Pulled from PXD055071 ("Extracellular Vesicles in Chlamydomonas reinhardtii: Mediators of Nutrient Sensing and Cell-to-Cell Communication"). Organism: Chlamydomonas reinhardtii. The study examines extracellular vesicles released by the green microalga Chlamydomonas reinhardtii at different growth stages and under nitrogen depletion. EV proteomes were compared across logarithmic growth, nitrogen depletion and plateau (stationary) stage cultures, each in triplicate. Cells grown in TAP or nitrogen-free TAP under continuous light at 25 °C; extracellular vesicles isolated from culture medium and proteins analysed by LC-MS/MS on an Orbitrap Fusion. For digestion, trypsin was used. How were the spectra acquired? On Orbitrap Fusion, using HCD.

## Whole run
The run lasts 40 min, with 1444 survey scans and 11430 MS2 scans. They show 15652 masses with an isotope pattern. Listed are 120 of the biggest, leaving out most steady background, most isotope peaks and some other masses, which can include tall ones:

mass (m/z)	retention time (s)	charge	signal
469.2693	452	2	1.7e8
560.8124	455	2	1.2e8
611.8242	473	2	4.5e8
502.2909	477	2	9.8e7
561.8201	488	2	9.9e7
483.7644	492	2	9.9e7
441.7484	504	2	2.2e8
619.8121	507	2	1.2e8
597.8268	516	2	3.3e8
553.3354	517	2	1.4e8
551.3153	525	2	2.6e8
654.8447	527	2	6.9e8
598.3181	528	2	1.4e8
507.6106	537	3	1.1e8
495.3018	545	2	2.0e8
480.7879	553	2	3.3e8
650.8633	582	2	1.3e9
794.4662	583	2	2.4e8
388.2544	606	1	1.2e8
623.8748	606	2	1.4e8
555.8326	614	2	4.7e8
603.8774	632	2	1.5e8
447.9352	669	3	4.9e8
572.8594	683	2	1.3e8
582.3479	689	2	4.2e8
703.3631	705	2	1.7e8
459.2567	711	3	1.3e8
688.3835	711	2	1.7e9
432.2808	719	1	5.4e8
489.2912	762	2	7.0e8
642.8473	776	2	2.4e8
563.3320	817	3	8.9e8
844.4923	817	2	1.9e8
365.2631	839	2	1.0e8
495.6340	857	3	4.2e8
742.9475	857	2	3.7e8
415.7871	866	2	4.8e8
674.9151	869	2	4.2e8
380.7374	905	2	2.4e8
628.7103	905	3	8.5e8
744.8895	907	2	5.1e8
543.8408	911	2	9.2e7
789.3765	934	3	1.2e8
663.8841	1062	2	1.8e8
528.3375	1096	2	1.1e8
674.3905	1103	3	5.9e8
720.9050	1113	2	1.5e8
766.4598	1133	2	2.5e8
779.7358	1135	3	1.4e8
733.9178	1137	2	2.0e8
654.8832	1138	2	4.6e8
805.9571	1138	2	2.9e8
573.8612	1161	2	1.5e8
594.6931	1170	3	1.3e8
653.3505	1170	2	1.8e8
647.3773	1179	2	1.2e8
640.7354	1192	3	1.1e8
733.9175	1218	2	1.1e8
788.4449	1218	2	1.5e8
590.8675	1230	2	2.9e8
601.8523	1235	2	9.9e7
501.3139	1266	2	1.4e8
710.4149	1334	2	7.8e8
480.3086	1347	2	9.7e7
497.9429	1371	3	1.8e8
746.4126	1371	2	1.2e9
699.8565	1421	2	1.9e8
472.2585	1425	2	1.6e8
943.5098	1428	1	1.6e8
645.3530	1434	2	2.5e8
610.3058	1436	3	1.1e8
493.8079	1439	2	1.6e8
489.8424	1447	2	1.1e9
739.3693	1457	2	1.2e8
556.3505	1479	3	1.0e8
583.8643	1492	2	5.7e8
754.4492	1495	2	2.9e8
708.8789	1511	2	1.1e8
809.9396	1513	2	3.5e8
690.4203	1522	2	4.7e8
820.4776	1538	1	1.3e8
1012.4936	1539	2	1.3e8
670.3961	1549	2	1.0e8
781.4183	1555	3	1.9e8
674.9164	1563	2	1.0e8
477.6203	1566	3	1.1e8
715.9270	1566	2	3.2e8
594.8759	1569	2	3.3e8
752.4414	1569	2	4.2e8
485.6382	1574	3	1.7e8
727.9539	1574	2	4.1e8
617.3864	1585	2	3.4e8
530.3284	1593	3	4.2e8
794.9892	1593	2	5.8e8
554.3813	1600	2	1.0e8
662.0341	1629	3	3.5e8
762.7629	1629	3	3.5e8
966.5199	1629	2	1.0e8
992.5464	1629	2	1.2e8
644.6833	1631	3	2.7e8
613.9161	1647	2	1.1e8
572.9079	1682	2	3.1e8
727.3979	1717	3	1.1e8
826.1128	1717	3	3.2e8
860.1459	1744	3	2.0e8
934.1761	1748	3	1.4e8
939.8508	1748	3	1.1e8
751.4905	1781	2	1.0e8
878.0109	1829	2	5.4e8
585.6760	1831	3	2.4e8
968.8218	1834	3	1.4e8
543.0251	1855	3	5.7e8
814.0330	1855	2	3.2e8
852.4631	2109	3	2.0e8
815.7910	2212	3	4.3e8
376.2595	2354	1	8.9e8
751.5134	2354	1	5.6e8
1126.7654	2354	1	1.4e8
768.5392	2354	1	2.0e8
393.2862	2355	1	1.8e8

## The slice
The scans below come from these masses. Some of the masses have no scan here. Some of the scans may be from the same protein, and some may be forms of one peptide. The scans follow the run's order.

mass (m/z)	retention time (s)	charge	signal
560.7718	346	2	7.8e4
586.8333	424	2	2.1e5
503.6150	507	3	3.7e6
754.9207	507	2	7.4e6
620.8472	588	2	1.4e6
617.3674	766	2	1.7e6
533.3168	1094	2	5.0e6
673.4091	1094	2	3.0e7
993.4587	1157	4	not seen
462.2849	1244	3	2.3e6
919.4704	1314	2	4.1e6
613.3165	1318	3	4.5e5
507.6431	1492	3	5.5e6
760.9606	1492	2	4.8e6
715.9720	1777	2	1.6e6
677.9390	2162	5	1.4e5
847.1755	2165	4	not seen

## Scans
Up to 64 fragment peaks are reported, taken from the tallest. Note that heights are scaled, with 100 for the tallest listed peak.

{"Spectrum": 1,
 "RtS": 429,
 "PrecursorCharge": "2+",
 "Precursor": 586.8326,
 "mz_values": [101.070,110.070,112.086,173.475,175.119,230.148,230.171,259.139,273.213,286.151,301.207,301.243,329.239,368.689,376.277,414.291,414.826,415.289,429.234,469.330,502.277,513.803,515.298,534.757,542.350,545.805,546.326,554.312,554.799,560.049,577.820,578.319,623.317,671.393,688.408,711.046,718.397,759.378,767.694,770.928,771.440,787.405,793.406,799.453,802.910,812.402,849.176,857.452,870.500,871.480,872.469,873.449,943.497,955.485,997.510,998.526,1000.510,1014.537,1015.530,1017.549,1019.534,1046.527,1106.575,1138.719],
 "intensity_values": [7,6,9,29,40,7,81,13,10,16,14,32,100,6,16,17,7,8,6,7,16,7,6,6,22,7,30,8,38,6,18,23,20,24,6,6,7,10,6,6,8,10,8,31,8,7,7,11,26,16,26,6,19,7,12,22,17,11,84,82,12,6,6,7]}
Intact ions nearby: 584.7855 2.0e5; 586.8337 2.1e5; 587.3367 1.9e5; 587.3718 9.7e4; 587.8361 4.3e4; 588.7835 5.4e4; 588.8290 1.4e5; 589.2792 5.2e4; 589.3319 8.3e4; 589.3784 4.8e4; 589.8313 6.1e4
What each peak is:
imm. Q: 101.070
imm. R-NH3: 112.086
y1: 175.119
tag ion: 230.171
a1: 273.213
y2-NH3: 286.151
b1: 301.207
b2: 414.291
y4: 502.277
b3: 542.350
p-H2O++: 577.820
p-NH3++: 578.319
b4: 671.393
y6: 759.378
b5: 799.453
b6: 870.500
y7: 872.469
Shortlist:
1. (+229.16)-ALQEQAQR, 99%
From: Flagellar protofilament ribbon protein (RIB43a, Q9M6B0)

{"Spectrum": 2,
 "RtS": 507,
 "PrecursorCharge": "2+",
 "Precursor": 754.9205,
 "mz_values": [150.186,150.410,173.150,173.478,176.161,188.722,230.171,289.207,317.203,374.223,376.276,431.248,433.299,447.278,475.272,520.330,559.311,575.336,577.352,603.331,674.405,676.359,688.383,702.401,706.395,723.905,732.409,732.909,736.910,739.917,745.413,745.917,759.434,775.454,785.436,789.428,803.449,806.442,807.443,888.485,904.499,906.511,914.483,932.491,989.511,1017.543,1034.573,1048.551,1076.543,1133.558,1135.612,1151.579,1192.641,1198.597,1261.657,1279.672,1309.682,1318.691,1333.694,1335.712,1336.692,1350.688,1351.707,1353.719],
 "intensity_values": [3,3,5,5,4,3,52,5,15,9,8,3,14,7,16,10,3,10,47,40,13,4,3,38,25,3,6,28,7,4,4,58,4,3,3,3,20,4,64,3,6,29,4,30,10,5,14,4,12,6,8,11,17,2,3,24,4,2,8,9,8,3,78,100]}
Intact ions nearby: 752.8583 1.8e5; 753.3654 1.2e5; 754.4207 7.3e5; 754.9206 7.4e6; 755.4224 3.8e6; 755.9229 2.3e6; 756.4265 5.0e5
What each peak is:
tag ion: 230.171
a1: 289.207
b1: 317.203
b2: 374.223
y1: 376.276
y2: 433.299
a3: 447.278
b3: 475.272
y3: 520.330
y9-H2O++: 559.311
a4: 575.336
y4: 577.352
b4: 603.331
a5: 674.405
y5-H2O: 688.383
b5: 702.401
y5: 706.395
p-H2O++: 745.917
a6: 775.454
b6-H2O: 785.436
y6-H2O: 789.428
b6: 803.449
y6: 807.443
a7: 904.499
y7: 906.511
b7-H2O: 914.483
b7: 932.491
b8: 989.511
y8-NH3: 1017.543
y8: 1034.573
a9: 1048.551
b9: 1076.543
b10: 1133.558
y9: 1135.612
y10: 1192.641
Shortlist:
1. (+229.16)-SGTQVTEGSGK(+229.16), 99%
From: Calcium-transporting ATPase (CHLRE_12g505350v5, A0A2K3D2Z5)

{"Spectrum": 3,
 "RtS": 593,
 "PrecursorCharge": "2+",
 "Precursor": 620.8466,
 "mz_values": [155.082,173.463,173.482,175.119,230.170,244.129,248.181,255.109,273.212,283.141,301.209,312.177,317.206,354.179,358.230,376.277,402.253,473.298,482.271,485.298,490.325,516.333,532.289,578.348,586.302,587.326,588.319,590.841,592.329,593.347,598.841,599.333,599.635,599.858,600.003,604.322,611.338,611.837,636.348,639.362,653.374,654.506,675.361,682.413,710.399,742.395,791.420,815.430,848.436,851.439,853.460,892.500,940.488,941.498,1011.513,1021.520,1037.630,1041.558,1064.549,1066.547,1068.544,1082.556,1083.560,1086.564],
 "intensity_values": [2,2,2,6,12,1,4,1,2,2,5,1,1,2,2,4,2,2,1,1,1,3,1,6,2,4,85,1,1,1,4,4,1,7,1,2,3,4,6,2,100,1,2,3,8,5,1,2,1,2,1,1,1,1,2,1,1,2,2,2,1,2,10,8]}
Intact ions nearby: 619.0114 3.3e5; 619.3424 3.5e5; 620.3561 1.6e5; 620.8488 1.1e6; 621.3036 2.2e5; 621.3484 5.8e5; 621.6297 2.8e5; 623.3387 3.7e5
What each peak is:
tag ion: 230.170
a1: 273.212
b1: 301.209
y1: 376.277
b2: 402.253
b3: 473.298
y2: 490.325
b4: 588.319
p-H2O++: 611.837
y3-NH3: 636.348
y3: 653.374
y6: 940.488
y6 13C: 941.498
Shortlist:
1. (+229.16)-ATADYNK(+229.16), 40%
From: Flagellar protofilament ribbon protein (RIB43a, Q9M6B0), if the peptide is right

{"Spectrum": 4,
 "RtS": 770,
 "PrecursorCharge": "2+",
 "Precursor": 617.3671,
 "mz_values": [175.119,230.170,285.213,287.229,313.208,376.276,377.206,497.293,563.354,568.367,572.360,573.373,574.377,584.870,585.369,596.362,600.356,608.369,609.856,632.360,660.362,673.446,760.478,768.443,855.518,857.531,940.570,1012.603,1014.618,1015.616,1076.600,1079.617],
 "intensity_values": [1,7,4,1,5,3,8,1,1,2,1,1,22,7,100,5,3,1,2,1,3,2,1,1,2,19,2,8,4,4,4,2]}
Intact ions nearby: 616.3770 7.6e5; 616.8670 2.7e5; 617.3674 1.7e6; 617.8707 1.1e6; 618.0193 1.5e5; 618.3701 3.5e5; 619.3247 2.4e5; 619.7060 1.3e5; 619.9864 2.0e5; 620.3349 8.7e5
What each peak is:
tag ion: 230.170
y1: 376.276
b1: 377.206
b3-CH4SO: 497.293
y3: 574.377
p-CH4SO++: 585.369
b4-CH4SO: 596.362
p-H2O++: 608.369
a4: 632.360
b4: 660.362
y4: 673.446
y5: 760.478
y6: 857.531
Shortlist:
1. (+229.16)-M(+15.99)PSVPTK(+229.16), 90%
From: Uncharacterized protein (CHLRE_06g282200v5, A0A2K3DPR9)

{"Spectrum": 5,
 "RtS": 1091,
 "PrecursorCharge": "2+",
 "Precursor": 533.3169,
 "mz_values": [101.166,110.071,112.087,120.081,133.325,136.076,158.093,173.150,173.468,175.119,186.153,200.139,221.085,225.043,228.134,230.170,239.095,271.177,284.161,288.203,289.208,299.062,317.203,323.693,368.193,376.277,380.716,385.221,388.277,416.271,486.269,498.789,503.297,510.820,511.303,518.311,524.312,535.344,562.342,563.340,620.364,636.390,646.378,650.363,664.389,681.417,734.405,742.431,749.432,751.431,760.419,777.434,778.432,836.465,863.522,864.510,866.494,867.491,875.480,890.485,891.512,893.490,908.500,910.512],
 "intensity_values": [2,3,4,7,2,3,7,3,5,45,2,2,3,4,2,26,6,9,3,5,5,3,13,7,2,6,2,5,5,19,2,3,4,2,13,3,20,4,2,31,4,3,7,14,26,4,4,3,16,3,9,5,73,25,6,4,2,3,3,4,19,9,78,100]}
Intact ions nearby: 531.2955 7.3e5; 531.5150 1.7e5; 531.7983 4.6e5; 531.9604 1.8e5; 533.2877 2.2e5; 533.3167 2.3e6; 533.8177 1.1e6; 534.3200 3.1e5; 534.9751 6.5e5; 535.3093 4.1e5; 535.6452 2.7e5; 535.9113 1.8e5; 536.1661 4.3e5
What each peak is:
imm. R-NH3: 112.087
imm. F: 120.081
y1-NH3: 158.093
y1: 175.119
int(NI-CO): 200.139
int(NI): 228.134
tag ion: 230.170
y2-NH3: 271.177
y2: 288.203
a1: 289.208
b1: 317.203
y3-NH3: 385.221
a2: 388.277
b2: 416.271
y4-NH3: 486.269
y4: 503.297
p-H2O++: 524.312
a3: 535.344
b3: 563.340
a4: 636.390
b4-H2O: 646.378
y5: 650.363
b4: 664.389
y6: 749.432
b5-H2O: 760.419
b5: 778.432
a6: 863.522
b6: 891.512
Shortlist:
1. (+229.16)-SVFTNIR, 99%
From: Calcium-transporting ATPase (CHLRE_12g505350v5, A0A2K3D2Z5)

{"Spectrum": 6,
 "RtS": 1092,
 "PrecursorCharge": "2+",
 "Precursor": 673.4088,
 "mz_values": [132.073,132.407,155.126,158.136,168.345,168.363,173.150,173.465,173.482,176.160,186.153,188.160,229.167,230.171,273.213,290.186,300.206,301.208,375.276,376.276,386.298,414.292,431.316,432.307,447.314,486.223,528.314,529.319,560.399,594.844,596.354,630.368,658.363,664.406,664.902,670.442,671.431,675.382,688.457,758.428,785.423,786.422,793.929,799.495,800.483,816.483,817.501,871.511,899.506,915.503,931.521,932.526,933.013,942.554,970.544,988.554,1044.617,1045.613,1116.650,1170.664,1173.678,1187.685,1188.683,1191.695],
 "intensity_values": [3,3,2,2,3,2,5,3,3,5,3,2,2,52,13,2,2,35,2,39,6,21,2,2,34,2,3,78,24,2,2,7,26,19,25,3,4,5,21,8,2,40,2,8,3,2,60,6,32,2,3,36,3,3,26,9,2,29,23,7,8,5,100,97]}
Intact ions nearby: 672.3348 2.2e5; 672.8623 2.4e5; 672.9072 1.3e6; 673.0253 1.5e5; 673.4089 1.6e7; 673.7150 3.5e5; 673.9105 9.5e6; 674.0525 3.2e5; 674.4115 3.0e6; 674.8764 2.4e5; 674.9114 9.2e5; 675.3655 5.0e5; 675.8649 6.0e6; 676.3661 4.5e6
What each peak is:
tag ion: 230.171
a1: 273.213
b1: 301.208
y1: 376.276
a2: 386.298
b2: 414.292
y2: 447.314
int(LDEQ): 486.223
b3: 529.319
y3: 560.399
a4: 630.368
b4: 658.363
p-H2O++: 664.406
p-NH3++: 664.902
y4-H2O: 670.442
y4-NH3: 671.431
y4: 688.457
a5: 758.428
b5: 786.422
y5-H2O: 799.495
y5: 817.501
a6: 871.511
b6: 899.506
y6-NH3: 915.503
y6: 932.526
a7: 942.554
b7: 970.544
y7: 1045.613
Shortlist:
1. (+229.16)-ALDEQLAK(+229.16), 99%
From: Charged multivesicular body protein 5 (CHLRE_13g577950v5, A0A2K3D047)

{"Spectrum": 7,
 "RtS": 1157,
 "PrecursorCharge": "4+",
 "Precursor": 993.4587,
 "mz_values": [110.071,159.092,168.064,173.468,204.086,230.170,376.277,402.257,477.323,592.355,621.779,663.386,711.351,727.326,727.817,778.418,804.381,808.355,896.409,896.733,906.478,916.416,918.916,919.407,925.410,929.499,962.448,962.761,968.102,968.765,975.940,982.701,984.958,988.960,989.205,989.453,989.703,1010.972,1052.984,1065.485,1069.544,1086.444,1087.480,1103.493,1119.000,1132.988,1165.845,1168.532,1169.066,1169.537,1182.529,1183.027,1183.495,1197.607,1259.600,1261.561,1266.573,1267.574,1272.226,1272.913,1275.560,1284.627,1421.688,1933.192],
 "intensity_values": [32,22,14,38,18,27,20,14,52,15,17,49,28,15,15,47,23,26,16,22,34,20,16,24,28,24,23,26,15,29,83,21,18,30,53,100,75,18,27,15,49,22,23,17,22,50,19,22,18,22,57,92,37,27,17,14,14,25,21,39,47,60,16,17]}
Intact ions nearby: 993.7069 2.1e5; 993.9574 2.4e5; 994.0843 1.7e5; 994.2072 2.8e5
What each peak is:
imm. H: 110.071
imm. W: 159.092
tag ion: 230.170
y1: 376.277
b2: 402.257
y2: 477.323
y3: 592.355
b8++: 621.779
y4: 663.386
y10++: 711.351
b10++: 727.326
y5: 778.418
y11++: 804.381
b5: 808.355
b22+++: 896.409
y6: 906.478
b15++: 918.916
b23+++: 925.410
y14++: 962.448
b24+++: 968.102
b16++: 975.940
p-H2O++++: 988.960
p-NH3++++: 989.205
p-NH3++++ 13C: 989.453
p-NH3++++ 13C2: 989.703
y15++: 1010.972
b18++: 1052.984
y7: 1069.544
b7: 1086.444
b27+++: 1103.493
b19++: 1132.988
b20++: 1182.529
b20++ 13C: 1183.027
y8: 1197.607
y21++: 1259.600
b21-H2O++: 1266.573
b21++: 1275.560
y9: 1284.627
y10: 1421.688
Shortlist:
1. (+229.16)-TAMC(+57.02)DYDRPNPGATGNPGC(+57.02)VWHSQYQDADTK(+229.16), 99%
From: Calcium-transporting ATPase (CHLRE_12g505350v5, A0A2K3D2Z5)

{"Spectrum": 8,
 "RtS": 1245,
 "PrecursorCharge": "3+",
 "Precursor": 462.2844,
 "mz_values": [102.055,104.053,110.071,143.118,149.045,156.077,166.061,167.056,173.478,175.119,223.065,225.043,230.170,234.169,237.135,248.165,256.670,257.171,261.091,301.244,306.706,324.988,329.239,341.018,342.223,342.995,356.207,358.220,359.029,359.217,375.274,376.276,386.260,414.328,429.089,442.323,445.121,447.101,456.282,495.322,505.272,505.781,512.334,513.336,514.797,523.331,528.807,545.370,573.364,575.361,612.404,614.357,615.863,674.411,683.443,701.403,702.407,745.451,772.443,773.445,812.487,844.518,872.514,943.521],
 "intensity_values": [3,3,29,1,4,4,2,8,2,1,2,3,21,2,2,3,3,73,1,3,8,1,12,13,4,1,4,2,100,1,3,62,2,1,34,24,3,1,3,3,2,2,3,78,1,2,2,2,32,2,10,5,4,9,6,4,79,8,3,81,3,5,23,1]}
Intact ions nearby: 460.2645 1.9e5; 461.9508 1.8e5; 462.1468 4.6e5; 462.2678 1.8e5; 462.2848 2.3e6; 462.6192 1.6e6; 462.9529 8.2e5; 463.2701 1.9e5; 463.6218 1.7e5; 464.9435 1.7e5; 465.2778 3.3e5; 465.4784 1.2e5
What each peak is:
imm. E: 102.055
imm. M: 104.053
imm. H: 110.071
tag ion: 230.170
int(VH): 237.135
y2++: 257.171
int(ME): 261.091
a1: 301.244
y3++: 306.706
b1: 329.239
y4++: 342.223
y1: 376.276
a2: 414.328
b2: 442.323
p-H2O+++: 456.282
y2-H2O: 495.322
y2: 513.336
y7++: 528.807
a3: 545.370
b3: 573.364
y3: 612.404
a4: 674.411
y4: 683.443
b4: 702.407
a5: 745.451
b5: 773.445
y5: 812.487
a6: 844.518
b6: 872.514
y6: 943.521
Shortlist:
1. (+229.16)-VLMEAVHK(+229.16), 99%
From: Ribosomal protein L19 (CHLRE_02g075700v5, A8IA18)

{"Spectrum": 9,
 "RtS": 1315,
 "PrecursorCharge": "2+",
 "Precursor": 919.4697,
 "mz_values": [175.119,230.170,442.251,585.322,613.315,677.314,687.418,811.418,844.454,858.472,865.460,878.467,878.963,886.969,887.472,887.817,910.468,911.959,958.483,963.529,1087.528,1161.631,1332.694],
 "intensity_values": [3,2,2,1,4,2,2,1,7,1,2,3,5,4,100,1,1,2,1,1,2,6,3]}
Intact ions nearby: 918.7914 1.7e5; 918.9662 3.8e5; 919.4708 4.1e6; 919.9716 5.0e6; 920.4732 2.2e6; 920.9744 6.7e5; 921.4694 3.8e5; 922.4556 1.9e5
What each peak is:
y1: 175.119
tag ion: 230.170
b2-CH4SO: 442.251
b4-CH4SO: 613.315
b4: 677.314
y6: 687.418
b6-CH4SO: 811.418
p-CH4SO++: 887.472
p-H2O++: 910.468
b7-CH4SO: 958.483
y8: 963.529
b8-CH4SO: 1087.528
y10: 1161.631
y12: 1332.694
Shortlist:
1. (+229.16)-M(+15.99)EGNPTFEQASLLR, 90%
From: MIR domain-containing protein (CHLRE_16g665450v5, A0A2K3CTW4)

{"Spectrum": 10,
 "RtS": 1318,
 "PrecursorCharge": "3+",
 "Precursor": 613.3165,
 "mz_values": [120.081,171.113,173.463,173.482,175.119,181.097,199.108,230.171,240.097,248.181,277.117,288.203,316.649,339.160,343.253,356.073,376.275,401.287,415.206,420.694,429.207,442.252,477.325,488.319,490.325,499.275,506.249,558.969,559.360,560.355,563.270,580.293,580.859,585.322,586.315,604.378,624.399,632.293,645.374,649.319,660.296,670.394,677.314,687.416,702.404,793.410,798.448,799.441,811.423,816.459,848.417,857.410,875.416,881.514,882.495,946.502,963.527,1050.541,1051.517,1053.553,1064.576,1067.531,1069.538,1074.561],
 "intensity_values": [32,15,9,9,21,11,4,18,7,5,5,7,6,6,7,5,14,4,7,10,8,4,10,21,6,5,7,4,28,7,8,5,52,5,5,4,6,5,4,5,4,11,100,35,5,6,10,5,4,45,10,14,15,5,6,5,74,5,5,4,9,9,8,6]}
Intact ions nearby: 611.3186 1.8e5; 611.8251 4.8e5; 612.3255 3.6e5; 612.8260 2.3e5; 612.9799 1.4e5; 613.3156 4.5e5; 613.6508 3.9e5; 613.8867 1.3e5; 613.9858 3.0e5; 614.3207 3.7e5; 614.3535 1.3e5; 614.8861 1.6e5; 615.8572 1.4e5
The same neutral mass as scan 9, at another charge and at about the same time. Recurring here: that scan's b4, y1, y6 and y8.
What each peak is:
imm. F: 120.081
int(PT-CO): 171.113
y1: 175.119
int(PT-H2O): 181.097
int(PT): 199.108
tag ion: 230.171
int(FE): 277.117
y2: 288.203
y3: 401.287
b2-CH4SO: 442.252
y4: 488.319
b3-CH4SO: 499.275
b2: 506.249
y5: 559.360
b3: 563.270
a4: 649.319
y6-NH3: 670.394
b4: 677.314
y6: 687.416
y7-H2O: 798.448
y7: 816.459
b6-H2O: 857.410
b6: 875.416
y8-NH3: 946.502
y8: 963.527
y9: 1064.576
Shortlist:
1. (+229.16)-M(+15.99)EGNPTFEQASLLR, 99%
From: MIR domain-containing protein (CHLRE_16g665450v5, A0A2K3CTW4)

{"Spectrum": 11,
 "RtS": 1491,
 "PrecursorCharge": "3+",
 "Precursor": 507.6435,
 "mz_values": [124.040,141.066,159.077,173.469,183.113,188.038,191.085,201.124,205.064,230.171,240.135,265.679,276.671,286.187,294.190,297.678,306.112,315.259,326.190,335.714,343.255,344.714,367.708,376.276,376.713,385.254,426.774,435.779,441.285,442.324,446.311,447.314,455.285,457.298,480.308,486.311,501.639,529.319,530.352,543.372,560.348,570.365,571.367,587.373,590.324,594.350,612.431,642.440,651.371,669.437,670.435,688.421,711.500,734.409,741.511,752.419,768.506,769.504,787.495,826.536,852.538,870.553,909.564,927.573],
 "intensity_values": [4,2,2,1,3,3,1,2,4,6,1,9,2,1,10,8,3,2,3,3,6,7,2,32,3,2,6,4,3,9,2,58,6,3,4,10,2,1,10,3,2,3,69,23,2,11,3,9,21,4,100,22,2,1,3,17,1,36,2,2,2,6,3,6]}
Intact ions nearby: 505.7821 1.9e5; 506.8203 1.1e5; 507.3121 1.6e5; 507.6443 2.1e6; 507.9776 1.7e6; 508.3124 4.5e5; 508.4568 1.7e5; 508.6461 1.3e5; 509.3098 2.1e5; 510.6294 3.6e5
What each peak is:
int(TG-H2O): 141.066
int(TG): 159.077
int(VT-H2O): 183.113
int(VT): 201.124
int(GM(+15.99)): 205.064
tag ion: 230.171
y3-CH4SO++: 265.679
y4-CH4SO++: 294.190
y3++: 297.678
int(TGM(+15.99)): 306.112
a1: 315.259
y4++: 326.190
b1: 343.255
y5-CH4SO++: 344.714
y5-H2O++: 367.708
y1: 376.276
y5++: 376.713
b2: 442.324
y2: 447.314
p-CH4SO+++: 486.311
p-H2O+++: 501.639
y3-CH4SO: 530.352
a3: 543.372
b3: 571.367
y4-CH4SO: 587.373
y3: 594.350
a4: 642.440
y4: 651.371
b4: 670.435
y5-CH4SO: 688.421
y5-H2O: 734.409
a5: 741.511
y5: 752.419
b5: 769.504
y6-CH4SO: 787.495
b6-H2O: 852.538
b6: 870.553
b7-H2O: 909.564
b7: 927.573
Shortlist:
1. (+229.16)-LVEVVTGM(+15.99)AK(+229.16), 99%
From: Calcium-transporting ATPase (CHLRE_12g505350v5, A0A2K3D2Z5)

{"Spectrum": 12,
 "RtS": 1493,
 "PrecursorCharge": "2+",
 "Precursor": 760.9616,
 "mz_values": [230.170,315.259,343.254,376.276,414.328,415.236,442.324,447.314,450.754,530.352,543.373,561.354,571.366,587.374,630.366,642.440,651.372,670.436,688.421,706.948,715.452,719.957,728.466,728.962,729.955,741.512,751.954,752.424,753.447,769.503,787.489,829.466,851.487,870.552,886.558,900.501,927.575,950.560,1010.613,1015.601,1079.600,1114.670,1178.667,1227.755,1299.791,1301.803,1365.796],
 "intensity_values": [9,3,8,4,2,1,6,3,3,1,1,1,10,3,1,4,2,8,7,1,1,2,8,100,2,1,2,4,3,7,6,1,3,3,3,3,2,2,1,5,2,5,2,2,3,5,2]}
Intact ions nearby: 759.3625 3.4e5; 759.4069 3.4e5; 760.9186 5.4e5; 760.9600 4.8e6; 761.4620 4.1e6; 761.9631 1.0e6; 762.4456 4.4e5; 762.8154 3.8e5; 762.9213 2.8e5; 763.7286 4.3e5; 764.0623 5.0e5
The same neutral mass as scan 11, at another charge and at about the same time. Recurring here: that scan's b4, b5, b6, b7, y1, y2, y4 and y5.
What each peak is:
tag ion: 230.170
a1: 315.259
b1: 343.254
y1: 376.276
a2: 414.328
b2: 442.324
y2: 447.314
y3-CH4SO: 530.352
a3: 543.373
b3: 571.366
y4-CH4SO: 587.374
a4: 642.440
y4: 651.372
b4: 670.436
y5-CH4SO: 688.421
p-CH4SO++: 728.962
a5: 741.512
p-H2O++: 751.954
y5: 752.424
b5: 769.503
y6-CH4SO: 787.489
y6: 851.487
b6: 870.552
y7-CH4SO: 886.558
b7: 927.575
y7: 950.560
b8-CH4SO: 1010.613
y8-CH4SO: 1015.601
y8: 1079.600
y9-CH4SO: 1114.670
y9: 1178.667
Shortlist:
1. (+229.16)-LVEVVTGM(+15.99)AK(+229.16), 99%
From: Calcium-transporting ATPase (CHLRE_12g505350v5, A0A2K3D2Z5)

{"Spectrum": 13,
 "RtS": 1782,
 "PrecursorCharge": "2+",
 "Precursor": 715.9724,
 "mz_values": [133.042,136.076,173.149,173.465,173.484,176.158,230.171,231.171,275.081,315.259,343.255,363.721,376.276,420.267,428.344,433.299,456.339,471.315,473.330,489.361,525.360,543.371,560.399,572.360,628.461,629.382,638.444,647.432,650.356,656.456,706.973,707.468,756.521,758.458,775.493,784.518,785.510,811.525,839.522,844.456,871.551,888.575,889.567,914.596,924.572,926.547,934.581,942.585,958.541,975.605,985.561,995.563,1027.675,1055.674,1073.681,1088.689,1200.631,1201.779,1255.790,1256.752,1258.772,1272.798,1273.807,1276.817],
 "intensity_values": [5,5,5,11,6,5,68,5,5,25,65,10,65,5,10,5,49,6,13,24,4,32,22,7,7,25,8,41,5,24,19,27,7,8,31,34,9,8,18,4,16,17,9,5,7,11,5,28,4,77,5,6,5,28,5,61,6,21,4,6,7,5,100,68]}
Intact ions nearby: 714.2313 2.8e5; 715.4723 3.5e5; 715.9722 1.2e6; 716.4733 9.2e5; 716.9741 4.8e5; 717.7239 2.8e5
What each peak is:
tag ion: 230.171
a1: 315.259
b1: 343.255
y1: 376.276
a2: 428.344
b2: 456.339
y2: 489.361
b3-H2O: 525.360
b3: 543.371
y3: 560.399
a4: 628.461
b4-H2O: 638.444
y4: 647.432
b4: 656.456
p-H2O++: 706.973
a5: 756.521
y5-NH3: 758.458
y5: 775.493
b5: 784.518
b6: 871.551
y6: 888.575
b7-H2O: 924.572
b7: 942.585
y7: 975.605
a8: 1027.675
b8: 1055.674
y8: 1088.689
Shortlist:
1. (+229.16)-LISLQSAIK(+229.16), 99%
From: Superoxide dismutase (MSD2, A8JAX1)

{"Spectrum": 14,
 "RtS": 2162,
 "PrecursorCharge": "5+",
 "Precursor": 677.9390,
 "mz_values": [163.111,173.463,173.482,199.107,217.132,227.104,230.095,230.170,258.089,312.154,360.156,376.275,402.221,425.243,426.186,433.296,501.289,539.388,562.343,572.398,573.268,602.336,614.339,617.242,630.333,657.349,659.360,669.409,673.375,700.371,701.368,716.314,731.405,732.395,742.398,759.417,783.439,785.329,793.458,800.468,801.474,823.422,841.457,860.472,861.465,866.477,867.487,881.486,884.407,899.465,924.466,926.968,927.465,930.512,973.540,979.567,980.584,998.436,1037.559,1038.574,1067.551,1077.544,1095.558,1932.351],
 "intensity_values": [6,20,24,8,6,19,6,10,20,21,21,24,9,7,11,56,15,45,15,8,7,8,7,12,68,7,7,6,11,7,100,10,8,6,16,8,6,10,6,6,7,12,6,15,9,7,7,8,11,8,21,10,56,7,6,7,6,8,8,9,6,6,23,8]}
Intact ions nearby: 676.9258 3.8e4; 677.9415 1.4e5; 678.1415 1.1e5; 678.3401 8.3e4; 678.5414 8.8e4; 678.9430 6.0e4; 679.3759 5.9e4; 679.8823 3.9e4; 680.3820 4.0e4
What each peak is:
int(PE-CO): 199.107
int(PE): 227.104
tag ion: 230.170
int(PVD): 312.154
int(PFD): 360.156
y1: 376.275
b2: 402.221
int(PVDL): 425.243
y2: 433.296
b3: 501.289
y3: 562.343
int(PFDVN): 573.268
a4: 602.336
int(PC(+57.02)PFD): 617.242
b4: 630.333
y4-NH3: 659.360
a5: 673.375
b5: 701.368
int(PC(+57.02)PFDV): 716.314
y11++: 731.405
y5: 823.422
y6-CH4SO: 860.472
a7: 899.465
y6: 924.466
b7: 927.465
y7: 1037.559
b9-H2O: 1077.544
b9: 1095.558
Shortlist:
1. (+229.16)-GDVEAPEPAPC(+57.02)PFDVNPVDLLTM(+15.99)NEGK(+229.16), 99%
From: Calcium-transporting ATPase (CHLRE_12g505350v5, A0A2K3D2Z5)

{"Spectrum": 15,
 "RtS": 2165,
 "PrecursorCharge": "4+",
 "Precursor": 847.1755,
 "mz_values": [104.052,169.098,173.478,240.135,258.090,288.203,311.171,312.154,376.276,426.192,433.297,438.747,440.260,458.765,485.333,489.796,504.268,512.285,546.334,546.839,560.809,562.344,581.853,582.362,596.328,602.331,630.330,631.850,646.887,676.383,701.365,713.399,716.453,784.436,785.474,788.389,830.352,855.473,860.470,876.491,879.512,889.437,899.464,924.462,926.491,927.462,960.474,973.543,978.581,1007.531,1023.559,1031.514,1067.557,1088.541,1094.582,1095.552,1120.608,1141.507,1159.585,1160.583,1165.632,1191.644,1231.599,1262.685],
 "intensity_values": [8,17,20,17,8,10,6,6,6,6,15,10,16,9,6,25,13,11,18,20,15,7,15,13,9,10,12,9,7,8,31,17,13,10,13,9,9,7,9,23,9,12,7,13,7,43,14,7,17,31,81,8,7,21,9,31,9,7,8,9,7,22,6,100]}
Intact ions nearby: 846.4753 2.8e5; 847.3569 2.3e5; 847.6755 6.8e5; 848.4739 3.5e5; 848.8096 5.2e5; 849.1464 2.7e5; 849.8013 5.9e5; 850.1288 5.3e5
The same neutral mass as scan 14, at another charge and at about the same time. Shared peaks include that scan's b4, b5, b7, b9, y1, y2, y3 and y6.
What each peak is:
imm. M: 104.052
int(VNP): 311.171
int(PVD): 312.154
y1: 376.276
y2: 433.297
y3: 562.344
a4: 602.331
b4: 630.330
y4: 676.383
b5: 701.365
y6-CH4SO: 860.470
a7: 899.464
y6: 924.462
b7: 927.462
a9: 1067.557
y17-H2O++: 1088.541
b9: 1095.552
Shortlist:
1. (+229.16)-GDVEAPEPAPC(+57.02)PFDVNPVDLLTM(+15.99)NEGK(+229.16), 90%
From: Calcium-transporting ATPase (CHLRE_12g505350v5, A0A2K3D2Z5)

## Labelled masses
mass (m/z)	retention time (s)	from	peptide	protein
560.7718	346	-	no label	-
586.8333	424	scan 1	(+229.16)-ALQEQAQR	RIB43a
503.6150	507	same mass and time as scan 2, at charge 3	(+229.16)-SGTQVTEGSGK(+229.16)	Calcium-transporting ATPase (A0A2K3D2Z5)
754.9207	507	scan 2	(+229.16)-SGTQVTEGSGK(+229.16)	Calcium-transporting ATPase (A0A2K3D2Z5)
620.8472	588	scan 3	(+229.16)-ATADYNK(+229.16) (only a guess)	RIB43a, if the peptide is right
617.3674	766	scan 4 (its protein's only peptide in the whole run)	(+229.16)-M(+15.99)PSVPTK(+229.16)	Uncharacterized protein (A0A2K3DPR9) (rests on one peptide)
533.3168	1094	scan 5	(+229.16)-SVFTNIR	Calcium-transporting ATPase (A0A2K3D2Z5)
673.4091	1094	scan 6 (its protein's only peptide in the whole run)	(+229.16)-ALDEQLAK(+229.16)	Charged multivesicular body protein 5 (A0A2K3D047) (rests on one peptide)
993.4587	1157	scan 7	(+229.16)-TAMC(+57.02)DYDRPNPGATGNPGC(+57.02)VWHSQYQDADTK(+229.16)	Calcium-transporting ATPase (A0A2K3D2Z5)
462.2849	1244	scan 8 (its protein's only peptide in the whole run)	(+229.16)-VLMEAVHK(+229.16)	Ribosomal protein L19 (A8IA18) (rests on one peptide)
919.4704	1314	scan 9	(+229.16)-M(+15.99)EGNPTFEQASLLR	MIR domain-containing protein (A0A2K3CTW4)
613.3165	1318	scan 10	(+229.16)-M(+15.99)EGNPTFEQASLLR	MIR domain-containing protein (A0A2K3CTW4)
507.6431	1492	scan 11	(+229.16)-LVEVVTGM(+15.99)AK(+229.16)	Calcium-transporting ATPase (A0A2K3D2Z5)
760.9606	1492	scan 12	(+229.16)-LVEVVTGM(+15.99)AK(+229.16)	Calcium-transporting ATPase (A0A2K3D2Z5)
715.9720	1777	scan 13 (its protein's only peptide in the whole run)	(+229.16)-LISLQSAIK(+229.16)	MSD2 (rests on one peptide)
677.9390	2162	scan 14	(+229.16)-GDVEAPEPAPC(+57.02)PFDVNPVDLLTM(+15.99)NEGK(+229.16)	Calcium-transporting ATPase (A0A2K3D2Z5)
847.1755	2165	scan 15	(+229.16)-GDVEAPEPAPC(+57.02)PFDVNPVDLLTM(+15.99)NEGK(+229.16)	Calcium-transporting ATPase (A0A2K3D2Z5)

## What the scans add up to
- Scans 2, 5, 7, 11, 12, 14 and 15: 5 peptides of Calcium-transporting ATPase (CHLRE_12g505350v5, A0A2K3D2Z5). These scans cover residues 10-36, 234-244, 528-537, 730-736 and 920-950 of its 1127 residues.